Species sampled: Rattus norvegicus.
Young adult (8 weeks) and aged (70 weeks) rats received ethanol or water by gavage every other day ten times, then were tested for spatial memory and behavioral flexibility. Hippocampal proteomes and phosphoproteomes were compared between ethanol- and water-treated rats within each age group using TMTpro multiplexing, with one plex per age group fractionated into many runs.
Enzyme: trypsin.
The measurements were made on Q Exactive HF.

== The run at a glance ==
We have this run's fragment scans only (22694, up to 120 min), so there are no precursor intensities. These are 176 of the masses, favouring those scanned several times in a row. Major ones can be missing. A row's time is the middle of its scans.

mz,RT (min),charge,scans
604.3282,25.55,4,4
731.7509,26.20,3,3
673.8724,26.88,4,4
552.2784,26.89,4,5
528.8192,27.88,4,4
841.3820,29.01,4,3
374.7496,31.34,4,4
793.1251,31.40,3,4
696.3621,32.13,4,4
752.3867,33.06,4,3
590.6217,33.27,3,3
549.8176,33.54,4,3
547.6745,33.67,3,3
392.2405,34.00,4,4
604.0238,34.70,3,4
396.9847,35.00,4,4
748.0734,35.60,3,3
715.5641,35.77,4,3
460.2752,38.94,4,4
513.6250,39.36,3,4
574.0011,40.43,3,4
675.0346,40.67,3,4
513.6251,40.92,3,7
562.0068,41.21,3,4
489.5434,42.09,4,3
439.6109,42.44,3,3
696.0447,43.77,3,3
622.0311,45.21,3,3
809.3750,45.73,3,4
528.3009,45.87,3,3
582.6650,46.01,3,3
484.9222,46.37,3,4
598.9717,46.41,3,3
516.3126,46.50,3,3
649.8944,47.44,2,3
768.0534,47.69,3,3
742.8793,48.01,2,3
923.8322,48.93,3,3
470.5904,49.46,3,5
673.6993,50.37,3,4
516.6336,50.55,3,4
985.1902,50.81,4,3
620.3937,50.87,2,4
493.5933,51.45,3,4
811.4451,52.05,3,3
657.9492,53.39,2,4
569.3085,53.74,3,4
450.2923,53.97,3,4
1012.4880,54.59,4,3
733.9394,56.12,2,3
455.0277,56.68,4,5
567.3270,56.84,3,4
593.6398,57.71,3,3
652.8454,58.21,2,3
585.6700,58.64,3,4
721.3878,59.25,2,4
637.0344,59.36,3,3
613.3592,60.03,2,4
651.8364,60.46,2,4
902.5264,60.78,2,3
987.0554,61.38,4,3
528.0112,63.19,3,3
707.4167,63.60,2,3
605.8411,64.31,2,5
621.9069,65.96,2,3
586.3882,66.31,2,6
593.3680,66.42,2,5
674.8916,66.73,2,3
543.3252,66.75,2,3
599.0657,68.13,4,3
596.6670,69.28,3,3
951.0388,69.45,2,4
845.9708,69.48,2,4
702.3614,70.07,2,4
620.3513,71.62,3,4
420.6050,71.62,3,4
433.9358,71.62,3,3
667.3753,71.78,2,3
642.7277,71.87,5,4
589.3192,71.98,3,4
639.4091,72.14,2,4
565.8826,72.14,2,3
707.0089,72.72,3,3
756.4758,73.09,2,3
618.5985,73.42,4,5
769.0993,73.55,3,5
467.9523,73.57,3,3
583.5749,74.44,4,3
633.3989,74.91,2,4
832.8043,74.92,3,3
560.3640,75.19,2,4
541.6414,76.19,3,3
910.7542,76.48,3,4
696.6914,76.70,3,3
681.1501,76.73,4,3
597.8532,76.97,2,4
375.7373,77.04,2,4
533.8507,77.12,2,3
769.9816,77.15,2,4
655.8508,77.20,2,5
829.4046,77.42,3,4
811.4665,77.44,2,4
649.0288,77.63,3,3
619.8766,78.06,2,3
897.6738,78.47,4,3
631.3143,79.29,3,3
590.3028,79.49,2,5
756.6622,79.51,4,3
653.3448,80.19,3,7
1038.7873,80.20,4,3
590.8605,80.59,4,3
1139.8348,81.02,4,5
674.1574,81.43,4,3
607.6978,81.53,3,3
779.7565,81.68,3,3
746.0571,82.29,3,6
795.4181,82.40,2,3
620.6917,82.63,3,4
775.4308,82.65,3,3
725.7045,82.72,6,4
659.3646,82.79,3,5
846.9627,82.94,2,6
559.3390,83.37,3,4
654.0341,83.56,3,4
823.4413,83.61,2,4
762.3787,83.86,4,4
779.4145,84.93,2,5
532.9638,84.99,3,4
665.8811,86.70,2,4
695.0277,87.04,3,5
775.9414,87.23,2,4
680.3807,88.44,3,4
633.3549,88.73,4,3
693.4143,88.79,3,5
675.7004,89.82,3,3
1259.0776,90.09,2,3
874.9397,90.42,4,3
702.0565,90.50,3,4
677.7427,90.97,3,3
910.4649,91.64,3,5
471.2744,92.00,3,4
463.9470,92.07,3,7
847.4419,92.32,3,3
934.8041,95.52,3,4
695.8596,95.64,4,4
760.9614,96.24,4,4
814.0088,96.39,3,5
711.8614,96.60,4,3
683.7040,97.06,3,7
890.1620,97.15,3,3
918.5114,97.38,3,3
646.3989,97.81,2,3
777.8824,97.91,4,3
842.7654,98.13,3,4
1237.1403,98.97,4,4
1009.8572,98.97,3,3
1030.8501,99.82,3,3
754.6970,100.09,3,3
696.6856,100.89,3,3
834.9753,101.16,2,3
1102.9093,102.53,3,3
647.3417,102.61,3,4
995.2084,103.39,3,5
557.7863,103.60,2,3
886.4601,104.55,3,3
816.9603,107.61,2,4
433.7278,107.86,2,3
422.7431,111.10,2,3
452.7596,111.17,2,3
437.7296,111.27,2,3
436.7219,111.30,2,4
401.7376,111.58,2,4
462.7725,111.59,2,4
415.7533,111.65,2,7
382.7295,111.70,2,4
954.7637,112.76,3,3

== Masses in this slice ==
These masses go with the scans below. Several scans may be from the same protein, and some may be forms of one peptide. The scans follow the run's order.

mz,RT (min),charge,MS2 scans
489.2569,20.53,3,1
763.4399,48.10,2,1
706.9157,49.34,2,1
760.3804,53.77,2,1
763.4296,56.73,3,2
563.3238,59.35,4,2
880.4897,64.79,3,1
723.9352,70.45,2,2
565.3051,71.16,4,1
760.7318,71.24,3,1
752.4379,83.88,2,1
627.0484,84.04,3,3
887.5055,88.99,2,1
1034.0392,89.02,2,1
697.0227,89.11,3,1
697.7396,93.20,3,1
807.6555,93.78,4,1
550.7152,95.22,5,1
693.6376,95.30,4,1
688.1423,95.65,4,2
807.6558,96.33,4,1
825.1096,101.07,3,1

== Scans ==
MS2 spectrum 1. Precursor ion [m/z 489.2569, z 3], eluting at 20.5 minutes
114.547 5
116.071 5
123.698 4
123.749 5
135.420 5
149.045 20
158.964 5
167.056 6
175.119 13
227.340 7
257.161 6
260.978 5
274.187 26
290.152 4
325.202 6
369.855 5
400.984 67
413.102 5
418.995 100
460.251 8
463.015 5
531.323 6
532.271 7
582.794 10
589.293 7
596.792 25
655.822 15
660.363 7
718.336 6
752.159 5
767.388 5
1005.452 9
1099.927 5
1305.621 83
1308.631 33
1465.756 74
Annotated peaks: 175.119 is y1+; 274.187 is y2+; 460.251 is y4+; 589.293 is y5+; 718.336 is y6+; 1005.452 is y9+; 532.271 is b7++; 596.792 is b8++; 257.161 is y2-NH3+; 531.323 is b2-NH3+; 660.363 is b3-NH3+; 1465.756 is precursor+
ID: (tmtpro)-RSEAEEGEVR
Match confidence: 99%
Other candidates: none
Source protein: Band 4.1-like protein 1 (Epb41l1, Q9WTP0)

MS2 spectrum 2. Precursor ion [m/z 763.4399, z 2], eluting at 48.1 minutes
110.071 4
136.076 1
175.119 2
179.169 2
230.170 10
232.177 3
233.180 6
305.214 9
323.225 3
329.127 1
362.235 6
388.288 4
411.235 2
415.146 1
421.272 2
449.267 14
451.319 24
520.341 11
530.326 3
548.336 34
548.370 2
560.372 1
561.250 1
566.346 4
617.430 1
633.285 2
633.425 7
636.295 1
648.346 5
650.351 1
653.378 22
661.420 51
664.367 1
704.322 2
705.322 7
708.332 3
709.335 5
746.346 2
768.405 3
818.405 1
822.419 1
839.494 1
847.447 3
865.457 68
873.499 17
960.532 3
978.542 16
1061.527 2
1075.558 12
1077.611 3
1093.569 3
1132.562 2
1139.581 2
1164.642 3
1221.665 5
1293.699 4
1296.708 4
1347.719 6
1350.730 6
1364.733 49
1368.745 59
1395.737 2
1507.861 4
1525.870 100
Annotated peaks: 451.319 is y1+; 566.346 is y2+; 653.378 is y3+; 768.405 is y4+; 865.457 is y5+; 978.542 is y6+; 1077.611 is y7+; 1164.642 is y8+; 362.235 is b1+; 449.267 is b2+; 548.336 is b3+; 661.420 is b4+; 873.499 is b6+; 960.532 is b7+; 1075.558 is b8+; 847.447 is y5-H2O+; 530.326 is b3-H2O+; 421.272 is a2+; 520.341 is a3+; 633.425 is a4+; 1525.870 is precursor+; 415.146 is internal PDSD; 305.214 is cleaved tag
ID: (tmtpro)-GSVLPDSDK(tmtpro)
Match confidence: 99%
Other candidates: none
Source protein: Sterol carrier protein 2 (Scp2, P11915)

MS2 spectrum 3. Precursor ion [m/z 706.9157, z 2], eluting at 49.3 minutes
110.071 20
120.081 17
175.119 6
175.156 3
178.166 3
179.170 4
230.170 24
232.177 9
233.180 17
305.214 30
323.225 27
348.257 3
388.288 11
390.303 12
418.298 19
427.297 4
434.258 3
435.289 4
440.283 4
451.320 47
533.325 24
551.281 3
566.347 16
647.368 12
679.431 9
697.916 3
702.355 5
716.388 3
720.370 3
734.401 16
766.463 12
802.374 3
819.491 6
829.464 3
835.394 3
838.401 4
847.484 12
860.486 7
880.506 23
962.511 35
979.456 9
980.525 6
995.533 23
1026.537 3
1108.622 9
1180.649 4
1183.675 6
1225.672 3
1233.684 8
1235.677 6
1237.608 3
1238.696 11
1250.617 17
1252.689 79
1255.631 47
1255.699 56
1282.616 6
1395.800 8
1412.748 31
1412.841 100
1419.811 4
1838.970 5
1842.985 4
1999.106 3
Annotated peaks: 451.320 is y1+; 566.347 is y2+; 679.431 is y3+; 766.463 is y4+; 880.506 is y5+; 995.533 is y6+; 418.298 is b1+; 533.325 is b2+; 647.368 is b3+; 734.401 is b4+; 847.484 is b5+; 962.511 is b6+; 716.388 is b4-H2O+; 390.303 is a1+; 819.491 is a5+; 697.916 is precursor-H2O++; 305.214 is cleaved tag
ID: (tmtpro)-IDNSLDK(tmtpro)
Match confidence: 50%
Other candidates: (tmtpro)-LDNSIDK(tmtpro), 50%
Source protein: Activin receptor type-1 (Acvr1, P80201) (or a close relative)

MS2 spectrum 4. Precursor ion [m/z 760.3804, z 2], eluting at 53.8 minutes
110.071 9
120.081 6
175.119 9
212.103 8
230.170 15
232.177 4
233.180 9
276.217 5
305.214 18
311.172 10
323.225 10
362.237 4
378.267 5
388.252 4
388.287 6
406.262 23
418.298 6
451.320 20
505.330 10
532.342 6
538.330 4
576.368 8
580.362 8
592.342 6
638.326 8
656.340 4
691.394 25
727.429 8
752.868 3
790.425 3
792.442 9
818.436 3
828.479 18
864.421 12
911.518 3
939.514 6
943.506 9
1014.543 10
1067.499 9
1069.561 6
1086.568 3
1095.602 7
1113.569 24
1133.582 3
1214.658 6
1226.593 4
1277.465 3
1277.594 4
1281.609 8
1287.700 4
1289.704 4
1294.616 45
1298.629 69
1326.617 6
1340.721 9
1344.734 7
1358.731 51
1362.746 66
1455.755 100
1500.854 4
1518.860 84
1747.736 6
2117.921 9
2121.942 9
Annotated peaks: 175.119 is y1+; 638.326 is y6+; 864.421 is y8+; 656.340 is b3+; 592.342 is b3-CH4SO+; 818.436 is b5-CH4SO+; 120.081 is Imm-F; 305.214 is cleaved tag
ID: (tmtpro)-M(ox)GFPEAASSFR
Match confidence: 90%
Other candidates: none
Source protein: Sterol carrier protein 2 (Scp2, P11915)
Another precursor seems to contribute: (tmtpro)-TVADTFEK(tmtpro)/2 at m/z 759.94, with 451.320 is y1+; 505.330 is b2+; 576.368 is b3+; 580.362 is y2+; 691.394 is b4+; 727.429 is y3+; 792.442 is b5+; 828.479 is y4+; 939.514 is b6+; 943.506 is y5+; 1014.543 is y6+

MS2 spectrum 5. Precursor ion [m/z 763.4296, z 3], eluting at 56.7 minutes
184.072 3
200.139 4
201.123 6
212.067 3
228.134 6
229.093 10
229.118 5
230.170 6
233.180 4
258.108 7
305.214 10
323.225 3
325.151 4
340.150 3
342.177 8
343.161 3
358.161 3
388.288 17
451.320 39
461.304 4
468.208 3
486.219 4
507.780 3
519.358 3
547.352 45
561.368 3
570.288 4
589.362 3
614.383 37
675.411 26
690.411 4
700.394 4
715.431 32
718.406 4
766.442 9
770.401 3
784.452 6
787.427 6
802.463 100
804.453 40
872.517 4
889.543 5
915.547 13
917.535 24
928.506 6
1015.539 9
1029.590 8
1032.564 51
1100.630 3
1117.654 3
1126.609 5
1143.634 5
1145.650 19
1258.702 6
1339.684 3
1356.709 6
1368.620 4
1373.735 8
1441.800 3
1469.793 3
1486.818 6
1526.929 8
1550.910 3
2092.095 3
Annotated peaks: 451.320 is y1+; 614.383 is y2+; 715.431 is y3+; 802.463 is y4+; 915.547 is y5+; 1029.590 is y6+; 1143.634 is y7+; 547.352 is b2+; 675.411 is b3+; 804.453 is b4+; 917.535 is b5+; 1032.564 is b6+; 1145.650 is b7+; 1373.735 is b9+; 1486.818 is b10+; 787.427 is b11++; 784.452 is y4-H2O+; 1126.609 is y7-NH3+; 1015.539 is b6-NH3+; 507.780 is b6-H2O++; 1356.709 is b9-NH3+; 1469.793 is b10-NH3+; 519.358 is a2+; 889.543 is a5+; 1117.654 is a7+; 200.139 is internal IN-CO; 201.123 is internal IS; 228.134 is internal IN; 229.093 is internal NN; 229.118 is internal LD; 258.108 is internal QE; 340.150 is internal ELD-H2O; 342.177 is internal INN; 343.161 is internal DIN; 358.161 is internal ELD; 486.219 is internal QELD; 561.368 is internal K(tmtpro)Q; 690.411 is internal K(tmtpro)QE; 305.214 is cleaved tag
ID: NK(tmtpro)QELDINNISTYK(tmtpro)
Match confidence: 99%
Other candidates: none
Source protein: Calbindin (Calb1, P07171)

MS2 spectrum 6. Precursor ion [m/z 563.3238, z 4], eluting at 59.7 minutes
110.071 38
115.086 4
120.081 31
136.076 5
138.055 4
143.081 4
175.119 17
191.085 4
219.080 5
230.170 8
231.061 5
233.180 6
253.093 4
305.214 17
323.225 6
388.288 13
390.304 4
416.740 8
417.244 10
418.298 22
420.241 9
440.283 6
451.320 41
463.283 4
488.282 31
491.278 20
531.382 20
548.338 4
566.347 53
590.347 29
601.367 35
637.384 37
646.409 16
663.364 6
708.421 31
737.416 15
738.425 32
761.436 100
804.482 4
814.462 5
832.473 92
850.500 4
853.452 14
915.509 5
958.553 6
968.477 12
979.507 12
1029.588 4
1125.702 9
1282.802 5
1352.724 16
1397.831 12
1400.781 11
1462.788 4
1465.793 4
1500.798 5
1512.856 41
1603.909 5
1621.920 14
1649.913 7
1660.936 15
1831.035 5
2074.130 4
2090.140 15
Annotated peaks: 175.119 is y1+; 417.244 is y3+; 488.282 is y4+; 601.367 is y5+; 738.425 is y6+; 853.452 is y7+; 968.477 is y8+; 1400.781 is y9+; 1660.936 is y11+; 1831.035 is y13+; 420.241 is b1+; 491.278 is b2+; 590.347 is b3+; 737.416 is b4+; 850.500 is b5+; 1282.802 is b6+; 1397.831 is b7+; 1512.856 is b8+; 1649.913 is b9+; 1029.588 is b13-H2O++; 463.283 is a2+; 1621.920 is a9+; 231.061 is internal DN(deam); 253.093 is internal N(deam)H; 548.338 is internal K(tmtpro)D; 663.364 is internal K(tmtpro)DN(deam); 110.071 is Imm-H; 120.081 is Imm-F; 305.214 is cleaved tag
ID: (tmtpro)-DAVFLK(tmtpro)DN(deam)HLAIER
Match confidence: 99%
Other candidates: none
Source protein: Band 4.1-like protein 1 (Epb41l1, Q9WTP0)

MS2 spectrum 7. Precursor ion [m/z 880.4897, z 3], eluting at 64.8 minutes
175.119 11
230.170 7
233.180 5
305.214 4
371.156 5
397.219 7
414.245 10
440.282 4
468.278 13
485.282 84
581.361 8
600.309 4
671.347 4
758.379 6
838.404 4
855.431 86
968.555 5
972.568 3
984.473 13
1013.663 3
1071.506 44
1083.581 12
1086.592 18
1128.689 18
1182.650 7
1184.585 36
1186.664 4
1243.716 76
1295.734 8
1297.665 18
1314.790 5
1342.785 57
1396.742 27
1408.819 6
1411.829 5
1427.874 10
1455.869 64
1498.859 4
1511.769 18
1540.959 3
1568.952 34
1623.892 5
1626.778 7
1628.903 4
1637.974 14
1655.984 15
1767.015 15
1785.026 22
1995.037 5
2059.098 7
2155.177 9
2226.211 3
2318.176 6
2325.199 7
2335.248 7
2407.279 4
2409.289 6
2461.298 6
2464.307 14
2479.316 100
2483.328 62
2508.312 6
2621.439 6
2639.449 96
Annotated peaks: 175.119 is y1+; 414.245 is y4+; 485.282 is y5+; 600.309 is y6+; 671.347 is y7+; 758.379 is y8+; 855.431 is y9+; 984.473 is y10+; 1071.506 is y11+; 1184.585 is y12+; 1297.665 is y13+; 1396.742 is y14+; 1511.769 is y15+; 2059.098 is y17+; 1086.592 is y18++; 468.278 is b1+; 581.361 is b2+; 1013.663 is b3+; 1128.689 is b4+; 1243.716 is b5+; 1342.785 is b6+; 1455.869 is b7+; 1568.952 is b8+; 1655.984 is b9+; 1785.026 is b10+; 2155.177 is b14+; 2226.211 is b15+; 397.219 is y4-NH3+; 838.404 is y9-NH3+; 1637.974 is b9-H2O+; 1767.015 is b10-H2O+; 440.282 is a1+; 1314.790 is a6+; 1427.874 is a7+; 1540.959 is a8+; 2639.449 is precursor+; 371.156 is internal PSAD; 305.214 is cleaved tag
ID: (tmtpro)-YIK(tmtpro)DDVILSEPSADAPAAR
Match confidence: 99%
Other candidates: none
Source protein: Integral membrane protein 2B (Itm2b, Q5XIE8)

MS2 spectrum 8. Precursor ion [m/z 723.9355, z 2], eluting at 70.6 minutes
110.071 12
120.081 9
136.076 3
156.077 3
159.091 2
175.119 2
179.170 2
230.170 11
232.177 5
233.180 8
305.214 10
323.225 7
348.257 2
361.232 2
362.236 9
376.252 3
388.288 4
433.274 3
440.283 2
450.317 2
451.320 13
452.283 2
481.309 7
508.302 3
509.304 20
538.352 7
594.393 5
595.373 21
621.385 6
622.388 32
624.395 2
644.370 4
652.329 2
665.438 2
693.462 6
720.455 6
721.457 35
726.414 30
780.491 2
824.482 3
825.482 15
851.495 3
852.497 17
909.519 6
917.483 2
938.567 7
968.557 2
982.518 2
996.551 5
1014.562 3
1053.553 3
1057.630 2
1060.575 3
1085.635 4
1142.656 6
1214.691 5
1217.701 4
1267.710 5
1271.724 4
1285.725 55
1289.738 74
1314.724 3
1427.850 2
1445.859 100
Annotated peaks: 451.320 is y1+; 538.352 is y2+; 595.373 is y3+; 726.414 is y4+; 825.482 is y5+; 938.567 is y6+; 1085.635 is y7+; 362.236 is b1+; 509.304 is b2+; 622.388 is b3+; 721.457 is b4+; 852.497 is b5+; 909.519 is b6+; 996.551 is b7+; 481.309 is a2+; 594.393 is a3+; 693.462 is a4+; 968.557 is a7+; 120.081 is Imm-F; 305.214 is cleaved tag
ID: (tmtpro)-GFLVMGSK(tmtpro)
Match confidence: 99%
Other candidates: none
Source protein: Band 4.1-like protein 1 (Epb41l1, Q9WTP0)

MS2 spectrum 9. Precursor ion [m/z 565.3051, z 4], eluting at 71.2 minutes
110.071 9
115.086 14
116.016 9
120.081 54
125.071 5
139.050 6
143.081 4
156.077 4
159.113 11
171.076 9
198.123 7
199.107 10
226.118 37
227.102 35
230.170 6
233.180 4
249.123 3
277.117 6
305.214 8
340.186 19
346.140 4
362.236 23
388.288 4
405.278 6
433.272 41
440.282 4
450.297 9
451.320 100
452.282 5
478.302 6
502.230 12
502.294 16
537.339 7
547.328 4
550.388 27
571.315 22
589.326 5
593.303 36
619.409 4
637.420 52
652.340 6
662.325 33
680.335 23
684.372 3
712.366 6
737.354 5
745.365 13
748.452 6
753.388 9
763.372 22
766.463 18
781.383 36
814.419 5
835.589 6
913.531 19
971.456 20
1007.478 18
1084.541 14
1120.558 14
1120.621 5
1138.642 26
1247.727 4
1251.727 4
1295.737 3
Annotated peaks: 451.320 is y1+; 550.388 is y2+; 637.420 is y3+; 766.463 is y4+; 913.531 is y5+; 1138.642 is y7+; 1251.727 is y8+; 362.236 is b1+; 433.272 is b2+; 593.303 is b3+; 680.335 is b4+; 781.383 is b5+; 1007.478 is b7+; 1120.558 is b8+; 619.409 is y3-H2O+; 748.452 is y4-H2O+; 1120.621 is y7-H2O+; 662.325 is b4-H2O+; 763.372 is b5-H2O+; 405.278 is a2+; 652.340 is a4+; 753.388 is a5+; 198.123 is internal PQ-CO; 199.107 is internal TP; 226.118 is internal PQ; 227.102 is internal PE; 249.123 is internal FE-CO; 277.117 is internal FE; 340.186 is internal PEL; 502.230 is internal PQFE; 712.366 is internal PELPQF; 120.081 is Imm-F; 305.214 is cleaved tag
ID: (tmtpro)-GAC(cam)STPELPQFESVK(tmtpro)
Match confidence: 99%
Other candidates: none
Source protein: Band 4.1-like protein 1 (Epb41l1, Q9WTP0)

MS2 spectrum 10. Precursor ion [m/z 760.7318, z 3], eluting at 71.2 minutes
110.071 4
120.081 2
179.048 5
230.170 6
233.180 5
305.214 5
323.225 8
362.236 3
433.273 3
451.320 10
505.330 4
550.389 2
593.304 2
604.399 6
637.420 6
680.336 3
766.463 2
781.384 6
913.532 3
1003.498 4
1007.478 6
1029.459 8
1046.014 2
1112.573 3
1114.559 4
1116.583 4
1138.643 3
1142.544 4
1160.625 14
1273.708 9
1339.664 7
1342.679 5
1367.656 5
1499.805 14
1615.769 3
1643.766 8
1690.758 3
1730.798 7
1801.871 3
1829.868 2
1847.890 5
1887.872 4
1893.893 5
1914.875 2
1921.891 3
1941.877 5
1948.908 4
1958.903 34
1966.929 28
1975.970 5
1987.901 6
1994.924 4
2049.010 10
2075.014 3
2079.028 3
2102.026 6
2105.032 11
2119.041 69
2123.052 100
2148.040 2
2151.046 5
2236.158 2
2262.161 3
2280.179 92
Against scan 9, this peptide measures about 21.98 Da heavier. The peaks in common include that scan's b4+, b5+, y1+, y2+, y3+, y4+, y5+ and y7+. Moved by the same mass: that scan's b7+ to 1029.459, b8+ to 1142.544.
Annotated peaks: 451.320 is y1+; 550.389 is y2+; 637.420 is y3+; 766.463 is y4+; 913.532 is y5+; 1138.643 is y7+; 1499.805 is y10+; 362.236 is b1+; 433.273 is b2+; 593.304 is b3+; 680.336 is b4+; 781.384 is b5+; 1029.459 is b7+; 1142.544 is b8+; 1367.656 is b10+; 1643.766 is b12+; 1730.798 is b13+; 1829.868 is b14+; 1339.664 is a10+; 1615.769 is a12+; 1801.871 is a14+; 2280.179 is precursor+; 120.081 is Imm-F; 305.214 is cleaved tag
ID: (tmtpro)-GAC(cam)STPELPQFESVK(tmtpro), carrying a sodium ion in place of a proton (+21.982 Da) at an undetermined site
Match confidence: 90%
Other candidates: none
Source protein: Band 4.1-like protein 1 (Epb41l1, Q9WTP0)

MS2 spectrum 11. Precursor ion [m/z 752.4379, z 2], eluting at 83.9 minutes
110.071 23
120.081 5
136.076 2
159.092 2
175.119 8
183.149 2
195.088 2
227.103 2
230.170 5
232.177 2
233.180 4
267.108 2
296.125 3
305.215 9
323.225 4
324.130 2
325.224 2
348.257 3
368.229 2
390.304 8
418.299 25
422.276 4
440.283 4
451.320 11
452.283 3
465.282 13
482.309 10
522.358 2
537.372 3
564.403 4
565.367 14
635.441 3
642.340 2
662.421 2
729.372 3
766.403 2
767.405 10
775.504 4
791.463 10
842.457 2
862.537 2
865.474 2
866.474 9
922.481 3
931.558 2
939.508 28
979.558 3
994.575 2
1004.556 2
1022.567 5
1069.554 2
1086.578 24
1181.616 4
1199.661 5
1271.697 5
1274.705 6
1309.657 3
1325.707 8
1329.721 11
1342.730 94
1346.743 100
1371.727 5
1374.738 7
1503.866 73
Annotated peaks: 175.119 is y1+; 482.309 is y4+; 642.340 is y5+; 729.372 is y6+; 842.457 is y7+; 939.508 is y8+; 1086.578 is y9+; 418.299 is b1+; 565.367 is b2+; 662.421 is b3+; 775.504 is b4+; 862.537 is b5+; 1022.567 is b6+; 368.229 is y3-NH3+; 465.282 is y4-NH3+; 922.481 is y8-NH3+; 1069.554 is y9-NH3+; 1004.556 is b6-H2O+; 390.304 is a1+; 537.372 is a2+; 994.575 is a6+; 1503.866 is precursor+; 120.081 is Imm-F; 305.215 is cleaved tag
ID: (tmtpro)-LFPLSC(cam)PPLR
Match confidence: 99%
Other candidates: none
Source protein: Galactose-3-O-sulfotransferase 3 (Gal3st3, F7F952)

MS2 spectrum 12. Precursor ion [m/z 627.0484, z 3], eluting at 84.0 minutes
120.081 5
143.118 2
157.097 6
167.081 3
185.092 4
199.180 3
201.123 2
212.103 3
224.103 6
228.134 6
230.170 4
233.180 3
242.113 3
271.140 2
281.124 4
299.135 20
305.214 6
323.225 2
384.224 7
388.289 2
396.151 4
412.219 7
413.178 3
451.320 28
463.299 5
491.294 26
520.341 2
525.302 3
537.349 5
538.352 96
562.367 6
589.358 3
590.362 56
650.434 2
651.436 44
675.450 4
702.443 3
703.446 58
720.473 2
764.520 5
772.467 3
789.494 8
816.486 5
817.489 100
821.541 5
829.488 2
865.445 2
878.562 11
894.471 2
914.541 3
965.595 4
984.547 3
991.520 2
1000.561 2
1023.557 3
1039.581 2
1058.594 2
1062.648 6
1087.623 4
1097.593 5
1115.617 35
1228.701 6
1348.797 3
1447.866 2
Annotated peaks: 451.320 is y1+; 538.352 is y2+; 651.436 is y3+; 764.520 is y4+; 821.541 is y5+; 878.562 is y6+; 965.595 is y7+; 1062.648 is y8+; 491.294 is b1+; 590.362 is b2+; 703.446 is b3+; 817.489 is b4+; 914.541 is b5+; 1058.594 is b7+; 1115.617 is b8+; 1228.701 is b9+; 520.341 is y2-H2O+; 984.547 is b6-NH3+; 463.299 is a1+; 562.367 is a2+; 675.450 is a3+; 789.494 is a4+; 1087.623 is a8+; 157.097 is internal PS-CO; 167.081 is internal PS-H2O; 185.092 is internal PS; 201.123 is internal IS; 212.103 is internal NP; 224.103 is internal PSG-H2O; 228.134 is internal IN; 242.113 is internal PSG; 281.124 is internal NPS-H2O; 299.135 is internal NPS; 412.219 is internal INPS; 525.302 is internal PSGGLI; 305.214 is cleaved tag
ID: (tmtpro)-WVINPSGGLISK(tmtpro)
Match confidence: 99%
Other candidates: none
Source protein: Sterol carrier protein 2 (Scp2, P11915)

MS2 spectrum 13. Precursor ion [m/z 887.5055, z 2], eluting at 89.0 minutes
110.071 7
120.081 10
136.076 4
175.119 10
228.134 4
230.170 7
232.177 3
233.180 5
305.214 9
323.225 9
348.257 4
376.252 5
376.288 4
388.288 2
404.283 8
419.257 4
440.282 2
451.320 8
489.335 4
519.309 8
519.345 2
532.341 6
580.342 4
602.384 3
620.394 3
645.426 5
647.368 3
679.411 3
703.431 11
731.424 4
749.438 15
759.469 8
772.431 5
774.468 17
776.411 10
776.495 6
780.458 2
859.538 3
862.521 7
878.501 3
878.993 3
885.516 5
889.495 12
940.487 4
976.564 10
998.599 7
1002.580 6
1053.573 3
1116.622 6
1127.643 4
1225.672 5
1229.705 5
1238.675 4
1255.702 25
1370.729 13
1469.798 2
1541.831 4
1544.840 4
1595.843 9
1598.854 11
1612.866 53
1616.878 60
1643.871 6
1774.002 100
Annotated peaks: 175.119 is y1+; 772.431 is y6+; 885.516 is y7+; 998.599 is y8+; 1127.643 is y9+; 1255.702 is y10+; 1370.729 is y11+; 404.283 is b1+; 519.309 is b2+; 647.368 is b3+; 776.411 is b4+; 889.495 is b5+; 1002.580 is b6+; 1116.622 is b7+; 1229.705 is b8+; 1238.675 is y10-NH3+; 376.288 is a1+; 878.501 is precursor-H2O++; 878.993 is precursor-NH3++; 1774.002 is precursor+; 305.214 is cleaved tag
ID: (tmtpro)-VDQEIINIIQER
Match confidence: 99%
Other candidates: none
Source protein: NADH dehydrogenase [ubiquinone] 1 beta subcomplex subunit 10 (Ndufb10, A6HCX0)

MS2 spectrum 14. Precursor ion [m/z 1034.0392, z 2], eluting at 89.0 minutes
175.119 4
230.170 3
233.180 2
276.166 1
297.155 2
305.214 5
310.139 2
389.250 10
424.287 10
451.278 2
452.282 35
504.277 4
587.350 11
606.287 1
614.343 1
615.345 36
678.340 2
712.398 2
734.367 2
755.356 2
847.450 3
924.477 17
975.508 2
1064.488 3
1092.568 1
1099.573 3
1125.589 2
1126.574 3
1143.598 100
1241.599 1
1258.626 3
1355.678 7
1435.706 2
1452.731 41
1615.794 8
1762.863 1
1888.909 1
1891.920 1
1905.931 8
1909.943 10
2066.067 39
Annotated peaks: 175.119 is y1+; 276.166 is y2+; 389.250 is y3+; 504.277 is y4+; 734.367 is y6+; 847.450 is y7+; 975.508 is y8+; 1143.598 is y10+; 1258.626 is y11+; 1355.678 is y12+; 678.340 is y12++; 1452.731 is y13+; 1615.794 is y14+; 452.282 is b1+; 615.345 is b2+; 712.398 is b3+; 924.477 is b5+; 1092.568 is b7+; 1125.589 is y10-H2O+; 1126.574 is y10-NH3+; 1241.599 is y11-NH3+; 1435.706 is y13-NH3+; 424.287 is a1+; 587.350 is a2+; 297.155 is internal PAQ; 310.139 is internal PPD; 606.287 is internal PPDPAQ; 305.214 is cleaved tag
ID: (tmtpro)-FYPPDPAQLTEDITR
Match confidence: 99%
Other candidates: none
Source protein: Band 4.1-like protein 1 (Epb41l1, Q9WTP0)

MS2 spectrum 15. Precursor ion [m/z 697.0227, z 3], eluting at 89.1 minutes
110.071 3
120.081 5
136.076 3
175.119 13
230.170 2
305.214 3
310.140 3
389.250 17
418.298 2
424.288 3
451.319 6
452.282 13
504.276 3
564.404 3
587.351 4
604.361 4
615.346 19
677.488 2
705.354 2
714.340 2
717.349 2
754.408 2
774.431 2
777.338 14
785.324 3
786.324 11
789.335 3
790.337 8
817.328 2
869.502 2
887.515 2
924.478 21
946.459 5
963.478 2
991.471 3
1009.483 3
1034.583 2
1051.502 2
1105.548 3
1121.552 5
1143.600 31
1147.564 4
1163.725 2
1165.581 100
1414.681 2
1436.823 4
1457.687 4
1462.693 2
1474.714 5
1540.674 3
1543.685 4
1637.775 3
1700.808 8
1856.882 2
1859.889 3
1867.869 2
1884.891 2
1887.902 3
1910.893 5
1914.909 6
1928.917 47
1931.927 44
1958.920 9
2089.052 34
Annotated peaks: 175.119 is y1+; 389.250 is y3+; 504.276 is y4+; 1143.600 is y10+; 1474.714 is y13+; 1637.775 is y14+; 452.282 is b1+; 615.346 is b2+; 946.459 is b5+; 1700.808 is b12+; 1457.687 is y13-NH3+; 424.288 is a1+; 587.351 is a2+; 2089.052 is precursor+; 120.081 is Imm-F; 136.076 is Imm-Y; 305.214 is cleaved tag
ID: (tmtpro)-FYPPDPAQLTEDITR, carrying a sodium ion in place of a proton (+21.982 Da) at an undetermined site
Match confidence: 40%
Other candidates: none
Source protein: Band 4.1-like protein 1 (Epb41l1, Q9WTP0), if the peptide is right

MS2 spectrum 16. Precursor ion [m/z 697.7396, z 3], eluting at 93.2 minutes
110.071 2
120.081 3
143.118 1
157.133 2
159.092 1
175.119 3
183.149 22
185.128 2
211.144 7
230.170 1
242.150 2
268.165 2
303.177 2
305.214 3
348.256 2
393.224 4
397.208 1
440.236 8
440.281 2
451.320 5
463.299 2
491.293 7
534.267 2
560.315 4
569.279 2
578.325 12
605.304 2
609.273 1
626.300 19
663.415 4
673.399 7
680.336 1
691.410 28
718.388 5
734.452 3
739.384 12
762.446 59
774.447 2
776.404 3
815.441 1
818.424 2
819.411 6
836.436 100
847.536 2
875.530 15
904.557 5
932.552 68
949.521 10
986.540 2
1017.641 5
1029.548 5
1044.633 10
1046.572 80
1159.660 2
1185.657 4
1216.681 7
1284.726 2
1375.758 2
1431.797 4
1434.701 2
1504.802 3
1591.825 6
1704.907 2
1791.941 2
Annotated peaks: 175.119 is y1+; 303.177 is y3+; 440.236 is y4+; 569.279 is y5+; 626.300 is y6+; 739.384 is y7+; 836.436 is y8+; 949.521 is y9+; 1046.572 is y10+; 1159.660 is y11+; 1216.681 is y12+; 491.293 is b1+; 578.325 is b2+; 691.410 is b3+; 762.446 is b4+; 875.530 is b5+; 932.552 is b6+; 609.273 is y6-NH3+; 818.424 is y8-H2O+; 819.411 is y8-NH3+; 1029.548 is y10-NH3+; 560.315 is b2-H2O+; 673.399 is b3-H2O+; 463.299 is a1+; 663.415 is a3+; 734.452 is a4+; 847.536 is a5+; 904.557 is a6+; 157.133 is internal LA-CO; 183.149 is internal LP-CO; 185.128 is internal LA; 211.144 is internal LP; 242.150 is internal ALG; 268.165 is internal GLP; 397.208 is internal PLGE; 534.267 is internal PLGEH; 605.304 is internal PLGEHA; 110.071 is Imm-H; 159.092 is Imm-W; 305.214 is cleaved tag
ID: (tmtpro)-WSLALGLPLPLGEHAGR
Match confidence: 99%
Other candidates: none
Source protein: Enhancer of mRNA-decapping protein 3 (Edc3, F1M7Z1)

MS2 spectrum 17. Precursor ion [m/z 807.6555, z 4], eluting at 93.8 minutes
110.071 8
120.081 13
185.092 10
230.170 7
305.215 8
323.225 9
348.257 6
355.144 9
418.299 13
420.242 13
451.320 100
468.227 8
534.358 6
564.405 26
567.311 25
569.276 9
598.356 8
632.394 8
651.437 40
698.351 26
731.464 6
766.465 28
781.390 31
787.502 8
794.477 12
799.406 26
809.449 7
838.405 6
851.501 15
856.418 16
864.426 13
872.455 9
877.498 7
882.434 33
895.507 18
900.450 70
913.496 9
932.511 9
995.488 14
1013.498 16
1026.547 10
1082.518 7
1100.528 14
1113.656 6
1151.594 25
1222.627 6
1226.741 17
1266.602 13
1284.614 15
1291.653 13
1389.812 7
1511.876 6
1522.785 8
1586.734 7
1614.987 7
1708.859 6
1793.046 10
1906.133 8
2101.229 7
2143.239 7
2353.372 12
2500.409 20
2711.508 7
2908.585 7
Annotated peaks: 451.320 is y1+; 564.405 is y2+; 651.437 is y3+; 766.465 is y4+; 895.507 is y5+; 1026.547 is y6+; 420.242 is b1+; 567.311 is b2+; 698.351 is b3+; 799.406 is b4+; 900.450 is b5+; 877.498 is y5-H2O+; 781.390 is b4-H2O+; 882.434 is b5-H2O+; 872.455 is a5+; 355.144 is internal PPC(cam); 468.227 is internal PPC(cam)I; 569.276 is internal PPC(cam)IT; 120.081 is Imm-F; 305.215 is cleaved tag
ID: (tmtpro)-DFMTTPPC(cam)ITTETISTTMEN(deam)SLK(tmtpro)
Match confidence: 99%
Other candidates: none
Source protein: Band 4.1-like protein 1 (Epb41l1, Q9WTP0)

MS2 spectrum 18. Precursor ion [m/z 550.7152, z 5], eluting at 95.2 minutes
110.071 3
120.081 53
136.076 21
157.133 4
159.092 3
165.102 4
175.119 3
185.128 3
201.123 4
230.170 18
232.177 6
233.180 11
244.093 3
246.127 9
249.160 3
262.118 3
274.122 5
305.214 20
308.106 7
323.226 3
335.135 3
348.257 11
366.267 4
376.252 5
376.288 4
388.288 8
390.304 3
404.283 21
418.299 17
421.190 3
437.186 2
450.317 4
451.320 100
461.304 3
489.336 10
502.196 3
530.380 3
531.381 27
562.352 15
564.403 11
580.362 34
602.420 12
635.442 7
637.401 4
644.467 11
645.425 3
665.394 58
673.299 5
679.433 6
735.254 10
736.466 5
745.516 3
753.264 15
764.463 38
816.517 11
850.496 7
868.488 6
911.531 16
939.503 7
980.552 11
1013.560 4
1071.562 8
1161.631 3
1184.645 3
Annotated peaks: 451.320 is y1+; 564.403 is y2+; 635.442 is y3+; 418.299 is b1+; 531.381 is b2+; 644.467 is b3+; 745.516 is b4+; 1161.631 is b8+; 390.304 is a1+; 305.214 is cleaved tag
ID: (tmtpro)-IIITGDEDVDQDQALALAIK(tmtpro)
Match confidence: 90%
Other candidates: none
Source protein: Band 4.1-like protein 1 (Epb41l1, Q9WTP0)

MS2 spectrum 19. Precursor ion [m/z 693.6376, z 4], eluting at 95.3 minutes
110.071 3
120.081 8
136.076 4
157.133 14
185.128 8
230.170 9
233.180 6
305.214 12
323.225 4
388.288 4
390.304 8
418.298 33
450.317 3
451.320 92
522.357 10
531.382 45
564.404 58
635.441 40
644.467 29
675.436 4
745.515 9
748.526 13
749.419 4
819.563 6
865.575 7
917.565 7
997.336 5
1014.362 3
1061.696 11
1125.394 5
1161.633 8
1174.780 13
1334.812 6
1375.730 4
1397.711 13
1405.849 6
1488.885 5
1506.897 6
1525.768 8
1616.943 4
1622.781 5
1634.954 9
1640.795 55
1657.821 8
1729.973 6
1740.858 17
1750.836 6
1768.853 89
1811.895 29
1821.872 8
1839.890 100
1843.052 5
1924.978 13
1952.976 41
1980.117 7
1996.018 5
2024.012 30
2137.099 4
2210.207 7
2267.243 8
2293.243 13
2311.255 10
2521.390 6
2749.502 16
Relative to scan 18, the neutral mass is about 21.98 Da heavier. The peaks in common include scan 18's b1+, b2+, b3+, b4+, y1+, y2+ and y3+.
Annotated peaks: 451.320 is y1+; 564.404 is y2+; 635.441 is y3+; 748.526 is y4+; 819.563 is y5+; 418.298 is b1+; 531.382 is b2+; 644.467 is b3+; 745.515 is b4+; 917.565 is b6+; 1397.711 is b10+; 1525.768 is b11+; 1640.795 is b12+; 1768.853 is b13+; 1839.890 is b14+; 1952.976 is b15+; 2024.012 is b16+; 2137.099 is b17+; 1622.781 is b12-H2O+; 1750.836 is b13-H2O+; 1821.872 is b14-H2O+; 390.304 is a1+; 1740.858 is a13+; 1811.895 is a14+; 1924.978 is a15+; 1996.018 is a16+; 157.133 is internal AL-CO; 185.128 is internal AL; 305.214 is cleaved tag
ID: (tmtpro)-IIITGDEDVDQDQALALAIK(tmtpro) and a sodium ion in place of a proton (+21.982 Da), position not fixed by the fragments
Match confidence: 90%
Other candidates: none
Source protein: Band 4.1-like protein 1 (Epb41l1, Q9WTP0)

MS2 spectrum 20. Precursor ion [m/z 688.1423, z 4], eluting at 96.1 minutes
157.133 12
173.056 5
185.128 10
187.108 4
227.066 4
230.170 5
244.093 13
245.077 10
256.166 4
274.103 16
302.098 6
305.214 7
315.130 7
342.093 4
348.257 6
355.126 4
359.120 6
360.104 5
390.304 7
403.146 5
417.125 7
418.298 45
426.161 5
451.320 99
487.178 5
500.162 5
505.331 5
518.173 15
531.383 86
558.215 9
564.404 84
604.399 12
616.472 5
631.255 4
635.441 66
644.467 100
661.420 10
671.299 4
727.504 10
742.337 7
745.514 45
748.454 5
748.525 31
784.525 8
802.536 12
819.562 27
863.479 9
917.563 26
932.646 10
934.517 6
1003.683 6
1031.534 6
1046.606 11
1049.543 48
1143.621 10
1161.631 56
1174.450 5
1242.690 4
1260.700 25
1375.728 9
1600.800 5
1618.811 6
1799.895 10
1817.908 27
The same neutral mass as scan 18, in a different charge state. Recurring here: scan 18's b1+, b2+, b3+, b4+, b8+, y1+, y2+ and y3+.
Annotated peaks: 451.320 is y1+; 564.404 is y2+; 635.441 is y3+; 748.525 is y4+; 819.562 is y5+; 932.646 is y6+; 1003.683 is y7+; 418.298 is b1+; 531.383 is b2+; 644.467 is b3+; 745.514 is b4+; 802.536 is b5+; 917.563 is b6+; 1046.606 is b7+; 1161.631 is b8+; 1260.700 is b9+; 1375.728 is b10+; 1618.811 is b12+; 1817.908 is b14+; 727.504 is b4-H2O+; 784.525 is b5-H2O+; 1143.621 is b8-H2O+; 1242.690 is b9-H2O+; 1600.800 is b12-H2O+; 1799.895 is b14-H2O+; 390.304 is a1+; 616.472 is a3+; 157.133 is internal AL-CO; 173.056 is internal GD; 185.128 is internal AL; 227.066 is internal DE-H2O; 244.093 is internal DQ; 245.077 is internal DE; 256.166 is internal ALA; 274.103 is internal TGD; 302.098 is internal GDE; 315.130 is internal DQA; 342.093 is internal DED-H2O; 359.120 is internal DQD; 360.104 is internal DED; 403.146 is internal TGDE; 417.125 is internal GDED; 487.178 is internal DQDQ; 305.214 is cleaved tag
ID: (tmtpro)-IIITGDEDVDQDQALALAIK(tmtpro)
Match confidence: 99%
Other candidates: none
Source protein: Band 4.1-like protein 1 (Epb41l1, Q9WTP0)

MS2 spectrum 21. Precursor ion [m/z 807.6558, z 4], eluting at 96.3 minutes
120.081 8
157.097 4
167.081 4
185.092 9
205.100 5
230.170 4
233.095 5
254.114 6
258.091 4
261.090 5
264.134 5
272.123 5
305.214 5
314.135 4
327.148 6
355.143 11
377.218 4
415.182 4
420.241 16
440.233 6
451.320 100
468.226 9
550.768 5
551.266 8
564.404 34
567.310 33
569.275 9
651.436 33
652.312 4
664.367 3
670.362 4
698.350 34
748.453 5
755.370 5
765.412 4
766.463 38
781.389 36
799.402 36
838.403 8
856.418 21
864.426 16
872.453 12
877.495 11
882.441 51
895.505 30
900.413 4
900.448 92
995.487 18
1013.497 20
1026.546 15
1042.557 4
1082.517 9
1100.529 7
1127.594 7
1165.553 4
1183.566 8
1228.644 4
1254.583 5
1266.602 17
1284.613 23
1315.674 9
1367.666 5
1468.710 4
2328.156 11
Same precursor as scan 17, but 3 min later. Shared peaks include that scan's b4+, b5+, y1+, y2+, y3+, y4+, y5+ and y6+.
Annotated peaks: 451.320 is y1+; 564.404 is y2+; 651.436 is y3+; 766.463 is y4+; 895.505 is y5+; 1026.546 is y6+; 1127.594 is y7+; 1228.644 is y8+; 1315.674 is y9+; 765.412 is y11++; 2328.156 is y18+; 420.241 is b1+; 567.310 is b2+; 698.350 is b3+; 799.402 is b4+; 900.448 is b5+; 1254.583 is b8+; 1367.666 is b9+; 1468.710 is b10+; 748.453 is y4-H2O+; 877.495 is y5-H2O+; 781.389 is b4-H2O+; 882.441 is b5-H2O+; 670.362 is a3+; 872.453 is a5+; 205.100 is internal MT-CO; 233.095 is internal MT; 258.091 is internal PC(cam); 261.090 is internal ME; 355.143 is internal PPC(cam); 468.226 is internal PPC(cam)I; 569.275 is internal PPC(cam)IT; 120.081 is Imm-F; 305.214 is cleaved tag
ID: (tmtpro)-DFMTTPPC(cam)ITTETISTTMEN(deam)SLK(tmtpro)
Match confidence: 99%
Other candidates: none
Source protein: Band 4.1-like protein 1 (Epb41l1, Q9WTP0)

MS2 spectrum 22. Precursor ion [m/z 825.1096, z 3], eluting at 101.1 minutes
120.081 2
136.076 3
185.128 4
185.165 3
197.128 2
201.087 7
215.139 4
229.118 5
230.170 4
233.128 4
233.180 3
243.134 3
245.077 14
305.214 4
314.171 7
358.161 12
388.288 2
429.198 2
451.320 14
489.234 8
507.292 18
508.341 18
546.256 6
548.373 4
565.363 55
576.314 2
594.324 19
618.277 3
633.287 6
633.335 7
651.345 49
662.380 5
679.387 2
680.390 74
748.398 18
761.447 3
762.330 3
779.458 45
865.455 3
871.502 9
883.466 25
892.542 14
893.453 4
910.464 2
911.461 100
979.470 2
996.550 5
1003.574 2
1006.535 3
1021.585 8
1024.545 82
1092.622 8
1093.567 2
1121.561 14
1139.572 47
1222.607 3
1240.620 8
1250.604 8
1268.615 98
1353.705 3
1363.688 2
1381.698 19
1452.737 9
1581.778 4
Annotated peaks: 451.320 is y1+; 508.341 is y2+; 565.363 is y3+; 680.390 is y4+; 779.458 is y5+; 892.542 is y6+; 1021.585 is y7+; 1092.622 is y8+; 507.292 is b2+; 594.324 is b3+; 651.345 is b4+; 748.398 is b5+; 911.461 is b6+; 1024.545 is b7+; 1139.572 is b8+; 1268.615 is b9+; 1381.698 is b10+; 1452.737 is b11+; 1581.778 is b12+; 662.380 is y4-H2O+; 761.447 is y5-H2O+; 1003.574 is y7-H2O+; 576.314 is b3-H2O+; 633.335 is b4-H2O+; 893.453 is b6-H2O+; 1006.535 is b7-H2O+; 1121.561 is b8-H2O+; 1250.604 is b9-H2O+; 1363.688 is b10-H2O+; 883.466 is a6+; 996.550 is a7+; 1240.620 is a9+; 1353.705 is a10+; 185.128 is internal IA; 201.087 is internal AE; 215.139 is internal EI-CO; 229.118 is internal LD; 243.134 is internal EI; 245.077 is internal DE; 314.171 is internal EIA; 358.161 is internal LDE; 429.198 is internal DEIA; 489.234 is internal PYLD; 618.277 is internal PYLDE; 136.076 is Imm-Y; 305.214 is cleaved tag
ID: (tmtpro)-MASGPYLDEIAELVDGGK(tmtpro)
Match confidence: 99%
Other candidates: none
Source protein: Reticulon 4 interacting protein 1 (Rtn4ip1, A0ABK0LH61)

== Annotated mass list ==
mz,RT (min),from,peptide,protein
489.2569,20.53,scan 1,(tmtpro)-RSEAEEGEVR,Epb41l1
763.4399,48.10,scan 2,(tmtpro)-GSVLPDSDK(tmtpro),Scp2
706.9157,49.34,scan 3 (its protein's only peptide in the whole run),(tmtpro)-IDNSLDK(tmtpro) (I or L uncertain),Acvr1 (or a close relative) (rests on one peptide)
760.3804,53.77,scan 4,(tmtpro)-M(ox)GFPEAASSFR,Scp2
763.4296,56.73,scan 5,NK(tmtpro)QELDINNISTYK(tmtpro),Calb1
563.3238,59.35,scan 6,(tmtpro)-DAVFLK(tmtpro)DN(deam)HLAIER,Epb41l1
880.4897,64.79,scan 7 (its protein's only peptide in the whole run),(tmtpro)-YIK(tmtpro)DDVILSEPSADAPAAR,Itm2b (rests on one peptide)
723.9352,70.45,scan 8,(tmtpro)-GFLVMGSK(tmtpro),Epb41l1
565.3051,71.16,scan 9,(tmtpro)-GAC(cam)STPELPQFESVK(tmtpro),Epb41l1
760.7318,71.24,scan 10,"(tmtpro)-GAC(cam)STPELPQFESVK(tmtpro) plus a sodium ion in place of a proton (+21.982 Da), site not determined",Epb41l1
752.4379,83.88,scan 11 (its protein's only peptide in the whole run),(tmtpro)-LFPLSC(cam)PPLR,Gal3st3 (rests on one peptide)
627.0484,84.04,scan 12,(tmtpro)-WVINPSGGLISK(tmtpro),Scp2
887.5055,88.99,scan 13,(tmtpro)-VDQEIINIIQER,Ndufb10
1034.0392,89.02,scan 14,(tmtpro)-FYPPDPAQLTEDITR,Epb41l1
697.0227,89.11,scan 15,(tmtpro)-FYPPDPAQLTEDITR with a sodium ion in place of a proton (+21.982 Da) (unlocalised) (only a guess),"Epb41l1, if the peptide is right"
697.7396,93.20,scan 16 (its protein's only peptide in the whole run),(tmtpro)-WSLALGLPLPLGEHAGR,Edc3 (rests on one peptide)
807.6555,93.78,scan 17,(tmtpro)-DFMTTPPC(cam)ITTETISTTMEN(deam)SLK(tmtpro),Epb41l1
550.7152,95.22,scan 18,(tmtpro)-IIITGDEDVDQDQALALAIK(tmtpro),Epb41l1
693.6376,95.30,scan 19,"(tmtpro)-IIITGDEDVDQDQALALAIK(tmtpro) and a sodium ion in place of a proton (+21.982 Da), position not fixed by the fragments",Epb41l1
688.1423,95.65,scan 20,(tmtpro)-IIITGDEDVDQDQALALAIK(tmtpro),Epb41l1
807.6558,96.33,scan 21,(tmtpro)-DFMTTPPC(cam)ITTETISTTMEN(deam)SLK(tmtpro),Epb41l1
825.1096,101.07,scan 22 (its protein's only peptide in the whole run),(tmtpro)-MASGPYLDEIAELVDGGK(tmtpro),Rtn4ip1 (rests on one peptide)

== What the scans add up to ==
- Scans 1, 6, 8, 9, 10, 14, 17, 18, 19, 20 and 21: 7 peptides of Band 4.1-like protein 1 (Epb41l1, Q9WTP0). These scans cover residues 175-189, 385-392, 465-474, 590-603, 681-695, 737-759 and 826-845 of its 879 residues. Scan 15 may belong here too.
- Scans 2, 4 and 12: 3 peptides of Sterol carrier protein 2 (Scp2, P11915). These scans cover residues 342-353, 405-415 and 483-491 of its 547 residues.